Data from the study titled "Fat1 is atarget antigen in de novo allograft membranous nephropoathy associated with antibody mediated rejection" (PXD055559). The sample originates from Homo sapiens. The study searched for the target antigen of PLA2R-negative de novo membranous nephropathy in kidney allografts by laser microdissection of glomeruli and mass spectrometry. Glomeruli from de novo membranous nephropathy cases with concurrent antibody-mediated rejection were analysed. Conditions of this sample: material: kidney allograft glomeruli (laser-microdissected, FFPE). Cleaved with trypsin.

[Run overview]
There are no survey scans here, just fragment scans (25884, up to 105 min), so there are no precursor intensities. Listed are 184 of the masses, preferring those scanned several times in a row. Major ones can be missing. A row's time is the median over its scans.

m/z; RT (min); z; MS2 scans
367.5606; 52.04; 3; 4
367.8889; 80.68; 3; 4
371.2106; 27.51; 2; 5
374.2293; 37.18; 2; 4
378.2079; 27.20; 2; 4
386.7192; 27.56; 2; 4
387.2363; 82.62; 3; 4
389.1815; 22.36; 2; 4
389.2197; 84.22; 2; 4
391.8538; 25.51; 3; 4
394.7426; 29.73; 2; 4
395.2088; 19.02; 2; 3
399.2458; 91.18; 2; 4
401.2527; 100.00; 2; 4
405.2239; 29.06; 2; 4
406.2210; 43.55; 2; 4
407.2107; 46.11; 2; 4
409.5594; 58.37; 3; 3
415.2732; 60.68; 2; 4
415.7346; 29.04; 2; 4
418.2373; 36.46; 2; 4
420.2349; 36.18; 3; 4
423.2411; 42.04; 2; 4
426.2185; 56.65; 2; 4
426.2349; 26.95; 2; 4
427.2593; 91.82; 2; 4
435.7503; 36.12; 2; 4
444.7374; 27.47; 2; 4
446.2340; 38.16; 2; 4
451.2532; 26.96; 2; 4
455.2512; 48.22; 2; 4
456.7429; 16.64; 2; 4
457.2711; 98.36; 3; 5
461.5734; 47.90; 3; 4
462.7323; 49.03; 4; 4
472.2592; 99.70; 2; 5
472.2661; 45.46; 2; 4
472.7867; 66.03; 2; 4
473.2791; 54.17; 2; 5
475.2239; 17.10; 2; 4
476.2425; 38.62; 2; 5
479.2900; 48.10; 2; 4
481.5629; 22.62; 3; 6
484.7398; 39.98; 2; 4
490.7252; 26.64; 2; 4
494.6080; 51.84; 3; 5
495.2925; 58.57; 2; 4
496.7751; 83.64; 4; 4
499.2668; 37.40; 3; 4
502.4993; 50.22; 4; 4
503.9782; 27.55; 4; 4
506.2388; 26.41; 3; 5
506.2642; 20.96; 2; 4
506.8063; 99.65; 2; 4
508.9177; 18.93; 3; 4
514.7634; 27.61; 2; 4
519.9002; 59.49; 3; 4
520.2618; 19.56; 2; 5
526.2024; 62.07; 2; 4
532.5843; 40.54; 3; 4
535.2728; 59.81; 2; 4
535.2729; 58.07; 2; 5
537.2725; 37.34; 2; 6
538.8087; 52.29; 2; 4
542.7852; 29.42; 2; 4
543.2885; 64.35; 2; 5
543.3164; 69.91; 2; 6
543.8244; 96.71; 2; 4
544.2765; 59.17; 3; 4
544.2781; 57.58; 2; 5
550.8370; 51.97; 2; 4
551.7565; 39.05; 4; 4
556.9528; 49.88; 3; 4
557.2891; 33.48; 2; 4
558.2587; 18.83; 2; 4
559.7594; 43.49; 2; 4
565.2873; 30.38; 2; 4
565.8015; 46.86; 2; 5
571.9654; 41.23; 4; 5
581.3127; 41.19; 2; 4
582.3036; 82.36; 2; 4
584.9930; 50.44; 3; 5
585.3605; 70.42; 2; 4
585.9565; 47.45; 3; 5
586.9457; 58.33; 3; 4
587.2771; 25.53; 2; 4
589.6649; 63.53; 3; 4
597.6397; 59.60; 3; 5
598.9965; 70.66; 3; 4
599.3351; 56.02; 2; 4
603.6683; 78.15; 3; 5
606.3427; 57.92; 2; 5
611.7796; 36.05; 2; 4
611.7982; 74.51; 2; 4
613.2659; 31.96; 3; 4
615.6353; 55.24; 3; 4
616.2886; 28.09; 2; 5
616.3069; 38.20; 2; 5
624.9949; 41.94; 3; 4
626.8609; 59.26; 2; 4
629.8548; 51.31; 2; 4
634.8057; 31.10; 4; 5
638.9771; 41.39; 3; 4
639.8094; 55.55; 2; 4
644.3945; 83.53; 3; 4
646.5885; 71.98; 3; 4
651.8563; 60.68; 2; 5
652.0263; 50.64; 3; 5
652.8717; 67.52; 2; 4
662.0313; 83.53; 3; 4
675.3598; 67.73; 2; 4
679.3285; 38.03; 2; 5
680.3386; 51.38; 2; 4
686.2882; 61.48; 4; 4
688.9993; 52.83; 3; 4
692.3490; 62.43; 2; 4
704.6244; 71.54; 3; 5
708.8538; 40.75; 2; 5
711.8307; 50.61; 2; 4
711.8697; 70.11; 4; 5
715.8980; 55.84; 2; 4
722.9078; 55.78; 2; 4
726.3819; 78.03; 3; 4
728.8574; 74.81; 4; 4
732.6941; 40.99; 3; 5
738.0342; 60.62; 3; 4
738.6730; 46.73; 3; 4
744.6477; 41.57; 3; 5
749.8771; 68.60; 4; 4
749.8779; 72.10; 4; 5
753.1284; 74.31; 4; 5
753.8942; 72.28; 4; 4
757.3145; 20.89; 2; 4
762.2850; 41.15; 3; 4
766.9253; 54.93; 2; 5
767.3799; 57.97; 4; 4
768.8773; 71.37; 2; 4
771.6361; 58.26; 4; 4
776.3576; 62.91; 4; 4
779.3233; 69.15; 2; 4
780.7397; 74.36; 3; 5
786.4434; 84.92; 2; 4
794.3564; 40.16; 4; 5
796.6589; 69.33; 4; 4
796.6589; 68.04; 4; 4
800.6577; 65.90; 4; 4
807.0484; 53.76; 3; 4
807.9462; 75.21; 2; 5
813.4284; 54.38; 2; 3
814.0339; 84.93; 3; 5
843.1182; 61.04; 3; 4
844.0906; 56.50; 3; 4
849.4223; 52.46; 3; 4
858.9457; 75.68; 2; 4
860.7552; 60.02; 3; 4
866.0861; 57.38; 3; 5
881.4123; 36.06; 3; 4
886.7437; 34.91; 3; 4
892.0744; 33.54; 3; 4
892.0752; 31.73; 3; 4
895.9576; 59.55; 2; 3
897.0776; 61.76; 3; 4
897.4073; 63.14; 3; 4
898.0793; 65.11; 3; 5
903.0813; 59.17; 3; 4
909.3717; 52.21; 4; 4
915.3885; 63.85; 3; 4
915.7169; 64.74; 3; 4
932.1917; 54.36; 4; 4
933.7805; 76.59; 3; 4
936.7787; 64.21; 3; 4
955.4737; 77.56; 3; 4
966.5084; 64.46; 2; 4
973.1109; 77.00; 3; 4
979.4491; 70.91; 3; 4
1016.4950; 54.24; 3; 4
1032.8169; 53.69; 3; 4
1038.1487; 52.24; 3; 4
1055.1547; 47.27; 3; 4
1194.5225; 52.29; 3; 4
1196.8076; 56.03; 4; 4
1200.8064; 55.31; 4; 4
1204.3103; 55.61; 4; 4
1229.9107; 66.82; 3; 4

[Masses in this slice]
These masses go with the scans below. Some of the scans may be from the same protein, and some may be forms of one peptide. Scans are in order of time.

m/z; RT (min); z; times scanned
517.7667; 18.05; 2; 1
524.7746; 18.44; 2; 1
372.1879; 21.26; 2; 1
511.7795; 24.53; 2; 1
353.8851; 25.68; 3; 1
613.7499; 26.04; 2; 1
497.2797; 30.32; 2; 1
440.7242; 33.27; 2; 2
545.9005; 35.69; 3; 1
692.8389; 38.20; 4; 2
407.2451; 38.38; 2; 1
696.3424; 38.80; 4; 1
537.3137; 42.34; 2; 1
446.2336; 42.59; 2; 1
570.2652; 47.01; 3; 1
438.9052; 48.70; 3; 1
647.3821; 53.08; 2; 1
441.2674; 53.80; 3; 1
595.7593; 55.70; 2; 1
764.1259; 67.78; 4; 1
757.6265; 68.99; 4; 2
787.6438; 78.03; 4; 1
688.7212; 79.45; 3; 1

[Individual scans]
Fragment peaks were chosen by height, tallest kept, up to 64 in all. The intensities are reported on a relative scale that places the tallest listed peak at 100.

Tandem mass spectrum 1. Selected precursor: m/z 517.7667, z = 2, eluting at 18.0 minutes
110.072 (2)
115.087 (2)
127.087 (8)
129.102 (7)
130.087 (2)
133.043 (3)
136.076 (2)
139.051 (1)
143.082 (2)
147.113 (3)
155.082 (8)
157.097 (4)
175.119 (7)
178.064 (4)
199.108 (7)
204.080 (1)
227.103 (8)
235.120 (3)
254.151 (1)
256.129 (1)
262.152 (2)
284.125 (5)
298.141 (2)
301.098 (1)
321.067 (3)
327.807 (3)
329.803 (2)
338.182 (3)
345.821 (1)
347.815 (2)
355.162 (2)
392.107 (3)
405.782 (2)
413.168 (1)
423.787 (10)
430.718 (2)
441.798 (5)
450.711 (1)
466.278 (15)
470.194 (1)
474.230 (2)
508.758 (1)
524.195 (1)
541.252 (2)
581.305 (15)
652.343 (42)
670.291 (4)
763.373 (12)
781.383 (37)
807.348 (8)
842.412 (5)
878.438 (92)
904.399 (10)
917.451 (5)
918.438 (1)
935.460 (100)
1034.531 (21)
Potential peptides:
1) VGPEADKYR, probability 99%
Peak labels: 127.087 (GP-CO internal), 129.102 (a2), 136.076 (imm(Y)), 155.082 (GP internal), 157.097 (b2), 175.119 (y1), 199.108 (PE-CO internal), 227.103 (PE internal), 254.151 (b3), 284.125 (GPE internal), 298.141 (PEA internal), 338.182 (y2), 355.162 (GPEA internal), 413.168 (PEAD internal), 466.278 (y3), 508.758 (p-H2O++), 581.305 (y4), 652.343 (y5), 763.373 (y6-H2O), 781.383 (y6), 842.412 (b8-H2O), 878.438 (y7), 917.451 (y8-H2O), 918.438 (y8-NH3), 935.460 (y8), 1034.531 (p)
Probably co-isolated: C(cam)C(cam)AAADPHEC(cam)YAK/3 at m/z 518.20, with 147.113 (y1), 321.067 (b2), 392.107 (b3), 670.291 (y5), 807.348 (y6), 904.399 (y7)

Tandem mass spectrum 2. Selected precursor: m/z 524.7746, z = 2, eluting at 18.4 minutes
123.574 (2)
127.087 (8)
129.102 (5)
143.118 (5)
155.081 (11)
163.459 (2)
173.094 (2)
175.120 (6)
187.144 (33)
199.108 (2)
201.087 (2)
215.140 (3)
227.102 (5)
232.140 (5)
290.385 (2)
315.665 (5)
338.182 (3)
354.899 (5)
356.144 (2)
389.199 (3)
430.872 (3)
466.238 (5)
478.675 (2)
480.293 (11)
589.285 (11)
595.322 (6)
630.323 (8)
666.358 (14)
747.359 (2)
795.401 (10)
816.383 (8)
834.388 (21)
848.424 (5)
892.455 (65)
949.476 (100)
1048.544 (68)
Relative to scan 1, the neutral mass is about 14.02 Da heavier. Shared peaks include scan 1's y1 and y2. Moved by the same mass: scan 1's y3 to 480.293, y4 to 595.322, y5 to 666.358, y6 to 795.401, y7 to 892.455.
Potential peptides:
1) VGPEADK(me)YR, probability 90%
Peak labels: 127.087 (GP-CO internal), 129.102 (a2), 155.081 (GP internal), 173.094 (EA-CO internal), 175.120 (y1), 199.108 (PE-CO internal), 201.087 (EA internal), 227.102 (PE internal), 338.182 (y2), 389.199 (y6-H2O++), 466.238 (y8-H2O++), 480.293 (y3), 595.322 (y4), 666.358 (y5), 795.401 (y6), 892.455 (y7), 949.476 (y8), 1048.544 (p)

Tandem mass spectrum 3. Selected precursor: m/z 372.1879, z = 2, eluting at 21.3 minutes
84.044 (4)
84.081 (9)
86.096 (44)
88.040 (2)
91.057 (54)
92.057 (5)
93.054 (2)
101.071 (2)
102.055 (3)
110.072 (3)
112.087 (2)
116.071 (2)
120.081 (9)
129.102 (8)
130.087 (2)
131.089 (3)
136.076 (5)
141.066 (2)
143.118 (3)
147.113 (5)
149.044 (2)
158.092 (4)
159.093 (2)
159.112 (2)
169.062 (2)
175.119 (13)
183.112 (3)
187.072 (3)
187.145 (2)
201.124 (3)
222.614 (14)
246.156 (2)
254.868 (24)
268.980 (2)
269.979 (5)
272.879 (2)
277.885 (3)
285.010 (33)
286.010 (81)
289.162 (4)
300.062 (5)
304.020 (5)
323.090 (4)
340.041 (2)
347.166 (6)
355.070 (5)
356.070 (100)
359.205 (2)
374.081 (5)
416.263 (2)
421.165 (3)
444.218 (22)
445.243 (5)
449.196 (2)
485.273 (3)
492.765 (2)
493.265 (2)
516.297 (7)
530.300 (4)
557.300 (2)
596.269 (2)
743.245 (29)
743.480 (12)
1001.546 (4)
Potential peptides:
1) EGLPGDR, probability 85%
Peak labels: 84.044 (imm(E-H2O)), 86.096 (imm(L/I)), 88.040 (imm(D)), 102.055 (a1), 112.087 (imm(R-NH3)), 158.092 (y1-NH3), 169.062 (b2-H2O), 175.119 (y1), 187.072 (b2), 222.614 (y4++), 347.166 (y3), 444.218 (y4), 557.300 (y5)

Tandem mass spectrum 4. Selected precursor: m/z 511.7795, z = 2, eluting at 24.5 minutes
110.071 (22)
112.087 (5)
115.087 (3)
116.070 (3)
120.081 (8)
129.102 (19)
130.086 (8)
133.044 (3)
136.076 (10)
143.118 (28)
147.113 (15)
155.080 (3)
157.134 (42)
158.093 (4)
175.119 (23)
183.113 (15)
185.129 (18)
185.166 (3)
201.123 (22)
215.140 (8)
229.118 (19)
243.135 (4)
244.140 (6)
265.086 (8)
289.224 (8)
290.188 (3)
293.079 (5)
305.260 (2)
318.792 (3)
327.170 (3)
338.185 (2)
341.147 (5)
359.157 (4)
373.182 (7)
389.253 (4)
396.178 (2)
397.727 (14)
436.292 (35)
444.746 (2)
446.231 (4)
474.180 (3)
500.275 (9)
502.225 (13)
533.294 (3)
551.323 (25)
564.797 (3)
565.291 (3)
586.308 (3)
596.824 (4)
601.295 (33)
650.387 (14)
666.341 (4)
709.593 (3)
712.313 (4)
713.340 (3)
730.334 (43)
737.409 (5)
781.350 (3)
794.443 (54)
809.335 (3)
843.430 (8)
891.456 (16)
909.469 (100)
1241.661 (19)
Potential peptides:
1) LDGSVDFK(me)K, probability 90%
Peak labels: 120.081 (imm(F)), 129.102 (y1-H2O), 130.086 (y1-NH3), 147.113 (y1), 201.123 (a2), 229.118 (b2), 289.224 (y2), 290.188 (FK(me) internal), 359.157 (DGSV internal), 397.727 (y7++), 436.292 (y3), 446.231 (y8-H2O++), 551.323 (y4), 650.387 (y5), 794.443 (y7), 891.456 (y8-H2O), 909.469 (y8)

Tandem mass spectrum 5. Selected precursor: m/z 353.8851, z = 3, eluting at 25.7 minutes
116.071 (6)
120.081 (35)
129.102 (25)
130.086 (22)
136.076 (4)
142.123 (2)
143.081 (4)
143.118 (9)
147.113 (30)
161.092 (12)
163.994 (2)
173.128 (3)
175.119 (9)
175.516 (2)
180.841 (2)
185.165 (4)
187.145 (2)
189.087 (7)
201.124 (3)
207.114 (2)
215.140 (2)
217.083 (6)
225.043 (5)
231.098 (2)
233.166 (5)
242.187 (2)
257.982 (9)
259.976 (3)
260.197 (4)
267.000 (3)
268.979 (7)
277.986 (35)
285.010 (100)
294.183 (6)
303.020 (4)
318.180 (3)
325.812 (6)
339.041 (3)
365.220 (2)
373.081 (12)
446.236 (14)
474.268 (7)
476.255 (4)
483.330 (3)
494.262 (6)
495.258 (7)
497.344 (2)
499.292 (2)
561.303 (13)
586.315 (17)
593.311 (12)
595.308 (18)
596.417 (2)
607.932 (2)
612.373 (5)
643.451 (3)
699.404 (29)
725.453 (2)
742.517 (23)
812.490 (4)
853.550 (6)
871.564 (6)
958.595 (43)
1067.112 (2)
Potential peptides:
1) TSEVK(me)QLIK, probability 85%
Peak labels: 129.102 (y1-H2O), 130.086 (y1-NH3), 147.113 (y1), 161.092 (a2), 187.145 (y3++), 189.087 (b2), 242.187 (y2-H2O), 260.197 (y2), 483.330 (y4-H2O), 497.344 (K(me)QLI internal), 499.292 (EVK(me)Q internal), 643.451 (y5), 742.517 (y6), 853.550 (y7-H2O), 871.564 (y7), 958.595 (y8)

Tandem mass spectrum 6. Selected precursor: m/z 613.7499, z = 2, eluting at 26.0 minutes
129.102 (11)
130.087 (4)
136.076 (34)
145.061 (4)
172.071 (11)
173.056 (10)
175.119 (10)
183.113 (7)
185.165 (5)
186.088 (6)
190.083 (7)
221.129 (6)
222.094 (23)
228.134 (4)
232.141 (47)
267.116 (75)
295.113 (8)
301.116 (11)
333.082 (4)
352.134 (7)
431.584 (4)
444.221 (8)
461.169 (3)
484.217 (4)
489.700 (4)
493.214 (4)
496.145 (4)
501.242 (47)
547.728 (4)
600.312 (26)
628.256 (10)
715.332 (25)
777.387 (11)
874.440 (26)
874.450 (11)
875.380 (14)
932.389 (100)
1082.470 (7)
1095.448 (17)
Potential peptides:
1) MYGC(cam)DVGPDGR, probability 99%
Peak labels: 136.076 (imm(Y)), 145.061 (DG-CO internal), 173.056 (DG internal), 175.119 (y1), 232.141 (y2), 267.116 (a2), 295.113 (b2), 352.134 (b3), 444.221 (y4), 484.217 (y5-NH3), 501.242 (y5), 600.312 (y6), 715.332 (y7), 875.380 (y8), 932.389 (y9), 1095.448 (y10)

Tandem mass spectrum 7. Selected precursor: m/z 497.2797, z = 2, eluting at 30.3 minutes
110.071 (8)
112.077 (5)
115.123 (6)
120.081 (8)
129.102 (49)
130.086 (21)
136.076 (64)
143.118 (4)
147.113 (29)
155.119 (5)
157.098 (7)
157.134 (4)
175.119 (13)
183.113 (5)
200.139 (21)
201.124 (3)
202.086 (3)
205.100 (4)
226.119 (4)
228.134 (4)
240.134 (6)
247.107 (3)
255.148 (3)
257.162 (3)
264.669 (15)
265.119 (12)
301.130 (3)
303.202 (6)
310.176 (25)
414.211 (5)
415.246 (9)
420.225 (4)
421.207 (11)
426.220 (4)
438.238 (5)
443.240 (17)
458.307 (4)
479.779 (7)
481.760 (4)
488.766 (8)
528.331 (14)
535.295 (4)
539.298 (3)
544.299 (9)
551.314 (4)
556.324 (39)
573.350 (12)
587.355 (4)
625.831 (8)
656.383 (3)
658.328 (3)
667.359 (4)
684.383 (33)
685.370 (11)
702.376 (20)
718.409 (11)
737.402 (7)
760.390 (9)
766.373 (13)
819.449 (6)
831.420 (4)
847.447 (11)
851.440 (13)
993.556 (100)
Potential peptides:
1) K(me)NWIQYK, probability 90%
Peak labels: 115.123 (a1), 129.102 (y1-H2O), 130.086 (y1-NH3), 136.076 (imm(Y)), 147.113 (y1), 240.134 (b2-NH3), 257.162 (b2), 301.130 (NW internal), 310.176 (y2), 414.211 (NWI internal), 415.246 (a3), 420.225 (y3-H2O), 421.207 (y3-NH3), 426.220 (y6++), 438.238 (y3), 443.240 (b3), 488.766 (p-NH3++), 528.331 (a4), 539.298 (b4-NH3), 551.314 (y4), 556.324 (b4), 667.359 (b5-NH3), 684.383 (b5), 737.402 (y5), 819.449 (a6), 847.447 (b6), 851.440 (y6), 993.556 (p)

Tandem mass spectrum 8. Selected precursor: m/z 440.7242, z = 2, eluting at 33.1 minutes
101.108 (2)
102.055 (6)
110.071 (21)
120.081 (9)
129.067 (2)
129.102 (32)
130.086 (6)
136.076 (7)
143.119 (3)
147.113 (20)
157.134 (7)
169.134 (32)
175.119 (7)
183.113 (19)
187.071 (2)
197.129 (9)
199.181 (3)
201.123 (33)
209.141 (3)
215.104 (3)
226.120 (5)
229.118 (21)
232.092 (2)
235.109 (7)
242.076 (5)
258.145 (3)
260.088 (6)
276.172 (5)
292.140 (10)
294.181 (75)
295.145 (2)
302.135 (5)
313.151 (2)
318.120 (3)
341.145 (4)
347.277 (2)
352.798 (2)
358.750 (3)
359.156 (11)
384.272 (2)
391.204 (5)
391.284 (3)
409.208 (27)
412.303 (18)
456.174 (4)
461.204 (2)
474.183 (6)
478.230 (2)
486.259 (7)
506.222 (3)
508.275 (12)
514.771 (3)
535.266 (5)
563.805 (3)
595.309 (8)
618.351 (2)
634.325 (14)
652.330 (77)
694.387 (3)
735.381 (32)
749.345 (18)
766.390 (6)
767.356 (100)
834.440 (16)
Against scan 4, this peptide measures about 142.11 Da lighter. The peaks in common include scan 4's b2 and y1. Shifted by that mass: scan 4's y3 to 294.181 (y2 here), y4 to 409.208 (y3 here), y5 to 508.275 (y4 here), y7 to 652.330 (y6 here), y8 to 767.356 (y7 here).
Potential peptides:
1) LDGSVDFK, probability 99%
Peak labels: 101.108 (imm(K)), 120.081 (imm(F)), 129.102 (y1-H2O), 130.086 (y1-NH3), 147.113 (y1), 201.123 (a2), 215.104 (VD internal), 229.118 (b2), 242.076 (DGS-H2O internal), 258.145 (a3), 260.088 (DGS internal), 276.172 (y2-H2O), 294.181 (y2), 302.135 (SVD internal), 359.156 (DGSV internal), 409.208 (y3), 508.275 (y4), 595.309 (y5), 634.325 (y6-H2O), 652.330 (y6), 749.345 (y7-H2O), 767.356 (y7)

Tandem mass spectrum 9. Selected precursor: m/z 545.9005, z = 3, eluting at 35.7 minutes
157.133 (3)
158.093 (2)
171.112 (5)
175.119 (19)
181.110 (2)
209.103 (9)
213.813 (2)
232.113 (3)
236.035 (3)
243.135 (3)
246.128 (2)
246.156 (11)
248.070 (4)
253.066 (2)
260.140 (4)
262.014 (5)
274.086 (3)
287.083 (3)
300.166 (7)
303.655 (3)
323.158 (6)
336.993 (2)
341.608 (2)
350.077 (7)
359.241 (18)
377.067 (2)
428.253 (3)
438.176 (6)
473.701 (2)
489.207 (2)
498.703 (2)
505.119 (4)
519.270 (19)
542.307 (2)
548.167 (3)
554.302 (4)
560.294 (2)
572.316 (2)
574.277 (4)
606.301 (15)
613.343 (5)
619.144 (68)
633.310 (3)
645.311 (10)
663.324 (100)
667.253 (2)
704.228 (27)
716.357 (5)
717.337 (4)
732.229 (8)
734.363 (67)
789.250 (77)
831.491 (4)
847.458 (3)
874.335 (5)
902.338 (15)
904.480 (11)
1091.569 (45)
Potential peptides:
1) AHNQDLGLAGSC(cam)LAR with an iron(III) ion in place of three protons (+52.911 Da) (unlocalised), probability 90%
Peak labels: 158.093 (y1-NH3), 171.112 (LG internal), 175.119 (y1), 181.110 (a2), 209.103 (b2), 246.156 (y2), 248.070 (SC(cam) internal), 260.140 (y4++), 303.655 (y5++), 323.158 (y6-H2O++), 359.241 (y3), 519.270 (y4), 606.301 (y5), 619.144 (b5), 645.311 (y6-H2O), 663.324 (y6), 704.228 (a6), 716.357 (y7-H2O), 717.337 (y7-NH3), 732.229 (b6), 734.363 (y7), 789.250 (b7), 847.458 (y8), 874.335 (a8), 902.338 (b8), 904.480 (y9)

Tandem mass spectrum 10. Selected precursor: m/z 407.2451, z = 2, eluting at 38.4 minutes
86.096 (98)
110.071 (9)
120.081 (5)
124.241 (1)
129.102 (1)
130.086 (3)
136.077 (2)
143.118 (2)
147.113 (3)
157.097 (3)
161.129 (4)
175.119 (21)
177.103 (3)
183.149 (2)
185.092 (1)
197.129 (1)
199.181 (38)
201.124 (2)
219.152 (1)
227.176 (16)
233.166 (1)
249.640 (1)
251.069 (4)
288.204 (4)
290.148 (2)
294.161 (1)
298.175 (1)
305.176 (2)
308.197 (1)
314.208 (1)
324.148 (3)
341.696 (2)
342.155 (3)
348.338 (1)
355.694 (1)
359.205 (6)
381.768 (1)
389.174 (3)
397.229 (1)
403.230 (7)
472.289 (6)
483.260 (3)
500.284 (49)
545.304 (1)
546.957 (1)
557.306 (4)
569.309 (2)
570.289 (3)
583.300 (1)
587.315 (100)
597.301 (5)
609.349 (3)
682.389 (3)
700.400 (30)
Potential peptides:
1) ILSPLDR, probability 99%
Peak labels: 86.096 (imm(L/I)), 157.097 (SP-CO internal), 175.119 (y1), 185.092 (SP internal), 199.181 (a2), 201.124 (LS internal), 227.176 (b2), 290.148 (y2), 294.161 (y5++), 298.175 (LSP internal), 314.208 (b3), 341.696 (y6-H2O++), 403.230 (y3), 483.260 (y4-NH3), 500.284 (y4), 569.309 (y5-H2O), 570.289 (y5-NH3), 587.315 (y5), 682.389 (y6-H2O), 700.400 (y6)

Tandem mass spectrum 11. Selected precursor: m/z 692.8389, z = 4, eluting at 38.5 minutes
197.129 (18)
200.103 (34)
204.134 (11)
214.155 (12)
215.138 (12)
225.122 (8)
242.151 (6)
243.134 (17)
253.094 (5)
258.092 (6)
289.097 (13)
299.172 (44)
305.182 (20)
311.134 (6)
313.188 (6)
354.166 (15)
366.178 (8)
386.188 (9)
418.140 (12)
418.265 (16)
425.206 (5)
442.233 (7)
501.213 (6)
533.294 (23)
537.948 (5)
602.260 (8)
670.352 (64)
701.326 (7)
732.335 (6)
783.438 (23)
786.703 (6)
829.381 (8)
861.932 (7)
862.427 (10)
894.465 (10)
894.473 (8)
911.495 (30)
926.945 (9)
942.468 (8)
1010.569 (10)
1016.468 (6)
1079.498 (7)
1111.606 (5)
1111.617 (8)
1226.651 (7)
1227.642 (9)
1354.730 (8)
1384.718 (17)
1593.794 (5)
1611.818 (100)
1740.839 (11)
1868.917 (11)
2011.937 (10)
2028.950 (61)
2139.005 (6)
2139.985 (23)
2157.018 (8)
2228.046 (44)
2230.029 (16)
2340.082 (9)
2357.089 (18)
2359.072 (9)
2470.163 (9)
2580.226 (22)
Potential peptides:
1) VAQLEAQC(cam)QEPC(cam)KDTVQIHDITGK, probability 99%
Peak labels: 197.129 (IT-H2O internal), 200.103 (AQ internal), 204.134 (y2), 214.155 (QL-CO internal), 215.138 (IT internal), 225.122 (LE-H2O internal), 242.151 (QL internal), 243.134 (LE internal), 253.094 (HD internal), 258.092 (PC(cam) internal), 289.097 (QC(cam) internal), 299.172 (b3), 305.182 (y3), 313.188 (AQL internal), 366.178 (IHD internal), 386.188 (PC(cam)K internal), 418.140 (C(cam)QE internal), 418.265 (y4), 442.233 (AQLE internal), 501.213 (PC(cam)KD internal), 533.294 (y5), 537.948 (y14+++), 602.260 (PC(cam)KDT internal), 670.352 (y6), 701.326 (PC(cam)KDTV internal), 783.438 (y7), 861.932 (y15-H2O++), 862.427 (y15-NH3++), 894.465 (y8-NH3), 911.495 (y8), 1010.569 (y9), 1111.606 (y10), 1226.651 (y11), 1354.730 (y12), 1593.794 (y14-H2O), 1611.818 (y14), 1868.917 (y16), 2011.937 (y17-NH3), 2028.950 (y17), 2139.005 (y18-H2O), 2139.985 (y18-NH3), 2157.018 (y18), 2228.046 (y19), 2340.082 (y20-NH3), 2357.089 (y20), 2470.163 (y21), 2580.226 (y22-H2O)

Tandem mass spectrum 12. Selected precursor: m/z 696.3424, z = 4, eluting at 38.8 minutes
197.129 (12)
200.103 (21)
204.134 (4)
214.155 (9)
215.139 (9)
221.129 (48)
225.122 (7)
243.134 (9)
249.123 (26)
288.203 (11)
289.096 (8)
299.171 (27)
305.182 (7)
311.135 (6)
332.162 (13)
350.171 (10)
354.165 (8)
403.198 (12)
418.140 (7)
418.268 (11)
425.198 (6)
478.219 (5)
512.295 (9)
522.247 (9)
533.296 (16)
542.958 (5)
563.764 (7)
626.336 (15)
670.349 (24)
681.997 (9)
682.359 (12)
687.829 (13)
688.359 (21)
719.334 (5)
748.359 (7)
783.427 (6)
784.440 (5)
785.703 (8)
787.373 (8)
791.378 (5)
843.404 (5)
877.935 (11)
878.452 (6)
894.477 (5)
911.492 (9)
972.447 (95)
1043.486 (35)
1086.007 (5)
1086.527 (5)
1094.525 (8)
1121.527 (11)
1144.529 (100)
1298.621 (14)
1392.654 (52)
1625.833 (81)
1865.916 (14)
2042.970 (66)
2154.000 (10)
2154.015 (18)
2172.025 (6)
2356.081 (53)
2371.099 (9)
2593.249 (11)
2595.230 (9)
Relative to scan 11, this peptide measures about 14.01 Da heavier. Shared peaks include that scan's b3, y2, y3, y4, y5, y6, y7 and y8. Shifted by that mass: that scan's y14 to 1625.833, y17 to 2042.970, y20 to 2371.099.
Potential peptides:
1) VAQLEAQC(cam)QEPC(cam)K(me)DTVQIHDITGK, probability 70%
2) VAQLEAQC(cam)QEPC(cam)KD(me)TVQIHDITGK, probability 10%
Peak labels, taking the likeliest candidate: 204.134 (y2), 299.171 (b3), 305.182 (y3), 418.140 (C(cam)QE internal), 418.268 (y4), 533.296 (y5), 670.349 (y6), 783.427 (y7), 877.935 (y15++), 894.477 (y8-NH3), 911.492 (y8), 1086.007 (y18++), 1121.527 (y19++), 1625.833 (y14), 1865.916 (y16-NH3), 2042.970 (y17), 2154.000 (y18-NH3), 2371.099 (y20), 2595.230 (y22-NH3)

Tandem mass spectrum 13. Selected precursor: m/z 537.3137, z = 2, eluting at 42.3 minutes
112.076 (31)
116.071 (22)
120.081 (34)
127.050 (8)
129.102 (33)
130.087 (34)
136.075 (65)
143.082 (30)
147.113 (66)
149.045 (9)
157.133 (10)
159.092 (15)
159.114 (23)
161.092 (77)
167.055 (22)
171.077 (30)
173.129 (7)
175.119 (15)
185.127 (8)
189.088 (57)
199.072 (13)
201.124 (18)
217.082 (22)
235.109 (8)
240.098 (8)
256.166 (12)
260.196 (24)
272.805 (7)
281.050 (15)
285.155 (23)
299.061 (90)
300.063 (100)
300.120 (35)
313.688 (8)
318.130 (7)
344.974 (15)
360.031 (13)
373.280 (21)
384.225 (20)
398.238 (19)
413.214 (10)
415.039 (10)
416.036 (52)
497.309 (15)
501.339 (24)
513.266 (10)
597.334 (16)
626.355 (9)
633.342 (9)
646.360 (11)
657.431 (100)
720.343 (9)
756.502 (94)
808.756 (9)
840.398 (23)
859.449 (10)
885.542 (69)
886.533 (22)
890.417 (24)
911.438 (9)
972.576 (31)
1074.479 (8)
Relative to scan 5, the neutral mass is about 13.98 Da heavier. Shared peaks include scan 5's b2, y1 and y2. Moved by the same mass: that scan's y5 to 657.431, y6 to 756.502, y7 to 885.542, y8 to 972.576.
Potential peptides:
1) TSEVK(fo)QLIK, probability 90%
Peak labels: 129.102 (y1-H2O), 130.087 (y1-NH3), 147.113 (y1), 161.092 (a2), 171.077 (b2-H2O), 189.088 (b2), 199.072 (SE-H2O internal), 217.082 (SE internal), 256.166 (VK(fo) internal), 260.196 (y2), 285.155 (K(fo)Q internal), 300.120 (b3-H2O), 318.130 (b3), 373.280 (y3), 384.225 (VK(fo)Q internal), 398.238 (K(fo)QL internal), 497.309 (VK(fo)QL internal), 501.339 (y4), 513.266 (EVK(fo)Q internal), 657.431 (y5), 756.502 (y6), 885.542 (y7), 972.576 (y8)

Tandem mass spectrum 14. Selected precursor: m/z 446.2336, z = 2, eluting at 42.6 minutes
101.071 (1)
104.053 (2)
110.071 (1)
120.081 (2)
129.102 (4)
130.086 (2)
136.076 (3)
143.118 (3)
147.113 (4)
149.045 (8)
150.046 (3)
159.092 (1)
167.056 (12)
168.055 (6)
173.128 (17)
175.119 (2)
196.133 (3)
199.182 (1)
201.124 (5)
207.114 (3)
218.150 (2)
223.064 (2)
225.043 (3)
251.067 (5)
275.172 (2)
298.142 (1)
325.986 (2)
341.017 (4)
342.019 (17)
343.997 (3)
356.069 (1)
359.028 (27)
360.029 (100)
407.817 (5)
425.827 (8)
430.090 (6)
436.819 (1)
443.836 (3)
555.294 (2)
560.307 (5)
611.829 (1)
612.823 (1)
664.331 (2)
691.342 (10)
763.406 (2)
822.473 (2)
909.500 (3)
Potential peptides:
1) SLMDGLGAK, probability 98%
Peak labels: 104.053 (imm(M)), 129.102 (y1-H2O), 130.086 (y1-NH3), 147.113 (y1), 173.128 (a2), 201.124 (b2), 218.150 (y2), 275.172 (y3), 560.307 (y6), 691.342 (y7)

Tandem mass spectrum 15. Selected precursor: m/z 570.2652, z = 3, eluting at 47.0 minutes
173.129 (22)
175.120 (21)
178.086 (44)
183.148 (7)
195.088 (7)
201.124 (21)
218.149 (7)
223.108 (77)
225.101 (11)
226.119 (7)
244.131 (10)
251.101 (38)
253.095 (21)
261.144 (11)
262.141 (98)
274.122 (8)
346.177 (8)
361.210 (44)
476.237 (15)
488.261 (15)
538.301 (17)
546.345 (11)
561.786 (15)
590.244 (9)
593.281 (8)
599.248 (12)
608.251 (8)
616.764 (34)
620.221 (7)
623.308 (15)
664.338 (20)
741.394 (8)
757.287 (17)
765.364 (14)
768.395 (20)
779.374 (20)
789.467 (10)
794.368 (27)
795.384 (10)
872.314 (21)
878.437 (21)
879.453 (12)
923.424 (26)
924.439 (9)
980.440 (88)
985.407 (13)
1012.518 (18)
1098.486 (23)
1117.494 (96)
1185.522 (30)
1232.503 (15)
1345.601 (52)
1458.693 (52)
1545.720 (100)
Potential peptides:
1) YSLLDHGEGNFDVDK, probability 99%
Peak labels: 173.129 (SL-CO internal), 195.088 (HG internal), 201.124 (SL internal), 223.108 (a2), 225.101 (DH-CO internal), 244.131 (y2-H2O), 251.101 (b2), 253.095 (DH internal), 262.141 (y2), 346.177 (b3-H2O), 361.210 (y3), 476.237 (y4), 608.251 (y11-NH3++), 616.764 (y11++), 623.308 (y5), 794.368 (y7), 923.424 (y8), 980.440 (y9), 1117.494 (y10), 1232.503 (y11), 1345.601 (y12), 1458.693 (y13), 1545.720 (y14)

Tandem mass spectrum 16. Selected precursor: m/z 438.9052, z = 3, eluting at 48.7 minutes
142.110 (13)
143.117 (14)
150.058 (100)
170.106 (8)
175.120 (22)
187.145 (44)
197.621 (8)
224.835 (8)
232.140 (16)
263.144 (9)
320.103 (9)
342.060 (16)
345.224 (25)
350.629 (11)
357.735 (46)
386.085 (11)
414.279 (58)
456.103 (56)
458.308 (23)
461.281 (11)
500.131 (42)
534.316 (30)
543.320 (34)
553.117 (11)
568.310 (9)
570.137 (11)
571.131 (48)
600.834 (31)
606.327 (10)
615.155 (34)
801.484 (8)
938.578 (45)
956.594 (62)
Potential peptides:
1) NDEELNK(me)LLGR, probability 85%
Peak labels: 175.120 (y1), 232.140 (y2), 345.224 (y3), 357.735 (y6++), 414.279 (y7++), 458.308 (y4), 534.316 (y9-H2O++), 543.320 (y9++), 600.834 (y10++), 938.578 (y8-H2O), 956.594 (y8)

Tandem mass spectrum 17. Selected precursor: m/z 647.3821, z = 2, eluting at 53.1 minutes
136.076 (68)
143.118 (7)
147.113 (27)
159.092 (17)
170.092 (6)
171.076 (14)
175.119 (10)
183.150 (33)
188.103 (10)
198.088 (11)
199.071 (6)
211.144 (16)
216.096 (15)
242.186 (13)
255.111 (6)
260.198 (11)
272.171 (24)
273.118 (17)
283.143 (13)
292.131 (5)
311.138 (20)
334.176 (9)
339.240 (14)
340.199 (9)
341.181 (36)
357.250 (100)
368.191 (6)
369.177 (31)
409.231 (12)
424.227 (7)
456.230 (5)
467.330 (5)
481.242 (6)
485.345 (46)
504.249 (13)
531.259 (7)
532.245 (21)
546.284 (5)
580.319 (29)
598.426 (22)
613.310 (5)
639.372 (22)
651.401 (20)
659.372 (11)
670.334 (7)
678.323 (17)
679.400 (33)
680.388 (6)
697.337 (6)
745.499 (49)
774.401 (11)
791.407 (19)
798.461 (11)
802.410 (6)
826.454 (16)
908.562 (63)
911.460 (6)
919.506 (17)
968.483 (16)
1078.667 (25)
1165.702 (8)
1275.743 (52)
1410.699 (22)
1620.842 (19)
Potential peptides:
1) QSGLYFIKPLK, probability 99%
Peak labels: 136.076 (imm(Y)), 147.113 (y1), 183.150 (PL-CO internal), 188.103 (a2), 198.088 (b2-H2O), 199.071 (b2-NH3), 211.144 (PL internal), 216.096 (b2), 242.186 (y2-H2O), 255.111 (b3-H2O), 260.198 (y2), 273.118 (b3), 283.143 (YF-CO internal), 311.138 (YF internal), 334.176 (GLY internal), 339.240 (y3-H2O), 357.250 (y3), 368.191 (b4-H2O), 369.177 (b4-NH3), 481.242 (GLYF internal), 485.345 (y4), 531.259 (b5-H2O), 532.245 (b5-NH3), 598.426 (y5), 678.323 (b6-H2O), 745.499 (y6), 791.407 (b7-H2O), 908.562 (y7), 919.506 (b8-H2O), 1078.667 (y9), 1165.702 (y10)

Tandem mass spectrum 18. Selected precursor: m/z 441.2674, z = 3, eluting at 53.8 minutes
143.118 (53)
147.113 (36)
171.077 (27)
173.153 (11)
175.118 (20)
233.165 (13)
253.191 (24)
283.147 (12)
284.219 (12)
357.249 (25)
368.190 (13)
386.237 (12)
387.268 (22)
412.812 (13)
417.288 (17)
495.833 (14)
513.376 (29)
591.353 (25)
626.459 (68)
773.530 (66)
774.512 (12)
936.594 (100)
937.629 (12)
Against scan 17, this peptide measures about 28.03 Da heavier. The peaks in common include that scan's y1 and y3. Moved by the same mass: scan 17's y4 to 513.376, y5 to 626.459, y6 to 773.530, y7 to 936.594.
Potential peptides:
1) QSGLYFIK(me2)PLK, probability 90%
Peak labels: 147.113 (y1), 357.249 (y3), 368.190 (b4-H2O), 387.268 (y6++), 417.288 (FIK(me2) internal), 513.376 (y4), 626.459 (y5), 773.530 (y6), 936.594 (y7)

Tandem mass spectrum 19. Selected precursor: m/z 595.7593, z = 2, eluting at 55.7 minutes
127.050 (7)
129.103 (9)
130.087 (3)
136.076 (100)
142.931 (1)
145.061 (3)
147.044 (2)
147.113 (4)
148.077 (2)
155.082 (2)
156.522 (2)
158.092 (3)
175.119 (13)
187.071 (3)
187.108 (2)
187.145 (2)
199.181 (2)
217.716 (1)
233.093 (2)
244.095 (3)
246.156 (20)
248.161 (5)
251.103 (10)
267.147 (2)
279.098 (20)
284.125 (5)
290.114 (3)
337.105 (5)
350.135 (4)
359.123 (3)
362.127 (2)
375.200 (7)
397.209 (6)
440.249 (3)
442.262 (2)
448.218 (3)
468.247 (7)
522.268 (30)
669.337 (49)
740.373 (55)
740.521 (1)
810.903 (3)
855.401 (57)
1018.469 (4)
Potential peptides:
1) GDYDAFFEAR, probability 99%
Peak labels: 136.076 (imm(Y)), 145.061 (a2), 158.092 (y1-NH3), 175.119 (y1), 187.071 (DA internal), 246.156 (y2), 251.103 (DY-CO internal), 279.098 (DY internal), 350.135 (YDA internal), 375.200 (y3), 522.268 (y4), 669.337 (y5), 740.373 (y6), 855.401 (y7), 1018.469 (y8)

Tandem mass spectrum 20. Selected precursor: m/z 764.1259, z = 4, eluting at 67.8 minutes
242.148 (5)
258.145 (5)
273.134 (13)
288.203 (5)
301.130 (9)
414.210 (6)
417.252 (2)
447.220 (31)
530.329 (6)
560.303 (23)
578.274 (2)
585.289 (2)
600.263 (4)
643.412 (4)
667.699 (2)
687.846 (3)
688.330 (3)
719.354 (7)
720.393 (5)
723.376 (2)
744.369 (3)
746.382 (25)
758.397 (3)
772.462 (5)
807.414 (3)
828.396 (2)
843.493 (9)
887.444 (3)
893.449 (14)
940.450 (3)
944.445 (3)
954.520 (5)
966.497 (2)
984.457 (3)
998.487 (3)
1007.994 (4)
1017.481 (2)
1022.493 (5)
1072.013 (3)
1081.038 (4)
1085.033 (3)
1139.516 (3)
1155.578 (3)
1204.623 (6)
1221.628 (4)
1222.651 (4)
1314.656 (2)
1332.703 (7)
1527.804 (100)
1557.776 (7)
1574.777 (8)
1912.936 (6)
Potential peptides:
1) NWIQYK(me)EGFGHLSPTGTTEFWLGNEK, probability 25%
2) NWIQYKE(me)GFGHLSPTGTTEFWLGNEK, probability 5%
Peak labels, taking the likeliest candidate: 242.148 (IQ internal), 258.145 (y2-H2O), 273.134 (a2), 301.130 (b2), 414.210 (b3), 447.220 (y4), 560.303 (y5), 744.369 (b12++), 746.382 (y6), 893.449 (y7), 1007.994 (b18-NH3++), 1022.493 (y8), 1072.013 (b19-H2O++), 1574.777 (b13), 1912.936 (b17-H2O)

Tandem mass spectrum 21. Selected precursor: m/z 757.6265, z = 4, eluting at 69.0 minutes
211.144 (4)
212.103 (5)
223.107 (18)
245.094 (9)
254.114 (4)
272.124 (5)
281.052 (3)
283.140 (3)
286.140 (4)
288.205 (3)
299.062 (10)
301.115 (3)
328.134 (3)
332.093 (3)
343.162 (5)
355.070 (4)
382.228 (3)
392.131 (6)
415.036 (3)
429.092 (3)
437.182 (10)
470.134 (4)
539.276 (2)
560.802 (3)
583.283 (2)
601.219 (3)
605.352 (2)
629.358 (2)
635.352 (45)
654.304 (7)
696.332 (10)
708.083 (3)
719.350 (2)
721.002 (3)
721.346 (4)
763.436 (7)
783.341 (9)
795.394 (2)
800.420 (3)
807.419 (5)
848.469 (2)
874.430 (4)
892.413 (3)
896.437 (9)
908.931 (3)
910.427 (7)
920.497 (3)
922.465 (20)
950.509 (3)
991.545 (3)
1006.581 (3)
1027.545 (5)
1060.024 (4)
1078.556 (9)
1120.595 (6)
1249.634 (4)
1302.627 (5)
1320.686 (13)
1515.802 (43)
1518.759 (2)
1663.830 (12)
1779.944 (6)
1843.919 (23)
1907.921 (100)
Potential peptides:
1) SYWLSTTAPLPM(ox)M(ox)PVAEDEIKPYISR, probability 90%
Peak labels: 211.144 (PL internal), 223.107 (a2), 245.094 (PM(ox) internal), 382.228 (y6++), 392.131 (PM(ox)M(ox) internal), 437.182 (b3), 560.802 (y9++), 635.352 (y5), 763.436 (y6), 892.413 (b8-H2O), 910.427 (b8), 1120.595 (y9), 1249.634 (y10), 1320.686 (y11), 1663.830 (y14), 1843.919 (y16-CH4SO), 1907.921 (b17)

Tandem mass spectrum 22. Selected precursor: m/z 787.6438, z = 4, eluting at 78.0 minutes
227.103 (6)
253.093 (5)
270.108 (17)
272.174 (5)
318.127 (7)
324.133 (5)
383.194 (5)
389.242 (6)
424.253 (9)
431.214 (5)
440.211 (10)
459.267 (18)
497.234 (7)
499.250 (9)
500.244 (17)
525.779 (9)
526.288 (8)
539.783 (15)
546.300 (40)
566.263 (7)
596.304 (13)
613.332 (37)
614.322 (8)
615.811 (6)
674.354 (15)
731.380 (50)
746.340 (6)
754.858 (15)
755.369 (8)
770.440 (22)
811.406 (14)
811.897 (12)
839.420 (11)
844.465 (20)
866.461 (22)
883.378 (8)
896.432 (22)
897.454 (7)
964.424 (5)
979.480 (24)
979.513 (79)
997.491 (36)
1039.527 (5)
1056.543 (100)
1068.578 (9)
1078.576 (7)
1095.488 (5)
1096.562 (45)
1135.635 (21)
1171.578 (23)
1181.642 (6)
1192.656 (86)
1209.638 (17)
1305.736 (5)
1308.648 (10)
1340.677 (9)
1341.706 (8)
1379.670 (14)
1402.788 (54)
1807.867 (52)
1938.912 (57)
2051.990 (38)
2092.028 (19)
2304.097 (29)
Potential peptides:
1) VREDLPEGTVIMWLEAHDPDLGQSGQVR, probability 99%
Peak labels: 227.103 (PE internal), 253.093 (HD internal), 318.127 (MW internal), 324.133 (AHD internal), 431.214 (IMW internal), 440.211 (b8-NH3++), 459.267 (y4), 499.250 (b9++), 500.244 (b4), 539.783 (b10-H2O++), 546.300 (y5), 596.304 (b5-NH3), 613.332 (b5), 674.354 (y6), 731.380 (y7), 746.340 (y14-NH3++), 754.858 (y14++), 755.369 (b13-NH3++), 811.406 (y15++), 839.420 (b7), 844.465 (y8), 896.432 (b8), 979.480 (b9-H2O), 997.491 (b9), 1039.527 (y10-NH3), 1056.543 (y10), 1096.562 (b10), 1171.578 (y11), 1209.638 (b11), 1308.648 (y12), 1340.677 (b12), 1379.670 (y13), 1807.867 (y16), 1938.912 (y17), 2051.990 (y18), 2092.028 (b18), 2304.097 (b20)
Probably co-isolated: GDPLGGVISNYLLEK/2 at m/z 787.92, with 270.108 (b3), 383.194 (b4), 389.242 (y3), 497.234 (b6), 866.461 (y7), 1135.635 (y10), 1192.656 (y11), 1305.736 (y12), 1402.788 (y13)

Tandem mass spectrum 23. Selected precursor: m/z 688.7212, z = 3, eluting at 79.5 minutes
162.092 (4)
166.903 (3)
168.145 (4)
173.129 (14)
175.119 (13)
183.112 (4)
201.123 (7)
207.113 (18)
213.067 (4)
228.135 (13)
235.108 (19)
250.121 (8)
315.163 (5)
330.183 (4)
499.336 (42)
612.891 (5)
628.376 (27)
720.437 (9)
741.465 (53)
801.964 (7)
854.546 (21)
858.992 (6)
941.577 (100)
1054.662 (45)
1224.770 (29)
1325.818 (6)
Potential peptides:
1) FSLNYNTGLISILEPVKR, probability 99%
Peak labels: 173.129 (SL-CO internal), 175.119 (y1), 183.112 (SL-H2O internal), 201.123 (SL internal), 207.113 (a2), 228.135 (LN internal), 235.108 (b2), 330.183 (b3-H2O), 499.336 (y4), 612.891 (y11++), 628.376 (y5), 720.437 (y13++), 741.465 (y6), 801.964 (y14++), 854.546 (y7), 858.992 (y15++), 941.577 (y8), 1054.662 (y9), 1224.770 (y11), 1325.818 (y12)

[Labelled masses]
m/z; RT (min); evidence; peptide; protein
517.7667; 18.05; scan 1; VGPEADKYR; FGG
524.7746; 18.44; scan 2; VGPEADK(me)YR; FGG
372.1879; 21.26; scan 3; EGLPGDR; COL4A2
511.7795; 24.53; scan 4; LDGSVDFK(me)K; FGG
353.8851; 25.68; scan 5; TSEVK(me)QLIK; FGG
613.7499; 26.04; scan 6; MYGC(cam)DVGPDGR; HLA-B
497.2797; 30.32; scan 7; K(me)NWIQYK; FGG
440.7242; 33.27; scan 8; LDGSVDFK; FGG
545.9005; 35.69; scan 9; AHNQDLGLAGSC(cam)LAR and an iron(III) ion in place of three protons (+52.911 Da), position not fixed by the fragments; COL4A2
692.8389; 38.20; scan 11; VAQLEAQC(cam)QEPC(cam)KDTVQIHDITGK; FGG
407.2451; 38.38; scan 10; ILSPLDR; FAT1
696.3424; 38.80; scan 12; VAQLEAQC(cam)QEPC(cam)K(me)DTVQIHDITGK (site uncertain); FGG
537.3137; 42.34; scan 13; TSEVK(fo)QLIK; FGG
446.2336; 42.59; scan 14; SLMDGLGAK; FAT1
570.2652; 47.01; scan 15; YSLLDHGEGNFDVDK; FAT1
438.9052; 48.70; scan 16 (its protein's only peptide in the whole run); NDEELNK(me)LLGR; H2AC6 (or a close relative) (rests on one peptide)
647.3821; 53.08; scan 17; QSGLYFIKPLK; FGG
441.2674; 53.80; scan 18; QSGLYFIK(me2)PLK; FGG
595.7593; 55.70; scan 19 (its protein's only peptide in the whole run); GDYDAFFEAR; SH3BGRL (rests on one peptide)
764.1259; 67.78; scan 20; NWIQYK(me)EGFGHLSPTGTTEFWLGNEK (only a guess); FGG, if the peptide is right
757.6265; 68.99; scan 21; SYWLSTTAPLPM(ox)M(ox)PVAEDEIKPYISR; COL4A2
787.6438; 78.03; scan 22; VREDLPEGTVIMWLEAHDPDLGQSGQVR; FAT1
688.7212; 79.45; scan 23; FSLNYNTGLISILEPVKR; FAT1

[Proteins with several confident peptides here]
- Scans 1, 2, 4, 5, 7, 8, 11, 12, 13, 17 and 18: 7 peptides of Fibrinogen gamma chain (FGG, P02679). These scans cover residues 80-88, 154-177, 189-199, 224-238 and 293-301 of its 453 residues. Scan 20 may belong here too.
- Scans 3, 9 and 21: 3 peptides of Collagen alpha-2(IV) chain (COL4A2, P08572). These scans cover residues 862-868, 1526-1540 and 1564-1589 of its 1712 residues.
- Scans 10, 14, 15, 22 and 23: 5 peptides of Protocadherin Fat 1 (FAT1, Q14517). These scans cover residues 411-428, 629-637, 776-782 and 936-978 of its 4588 residues.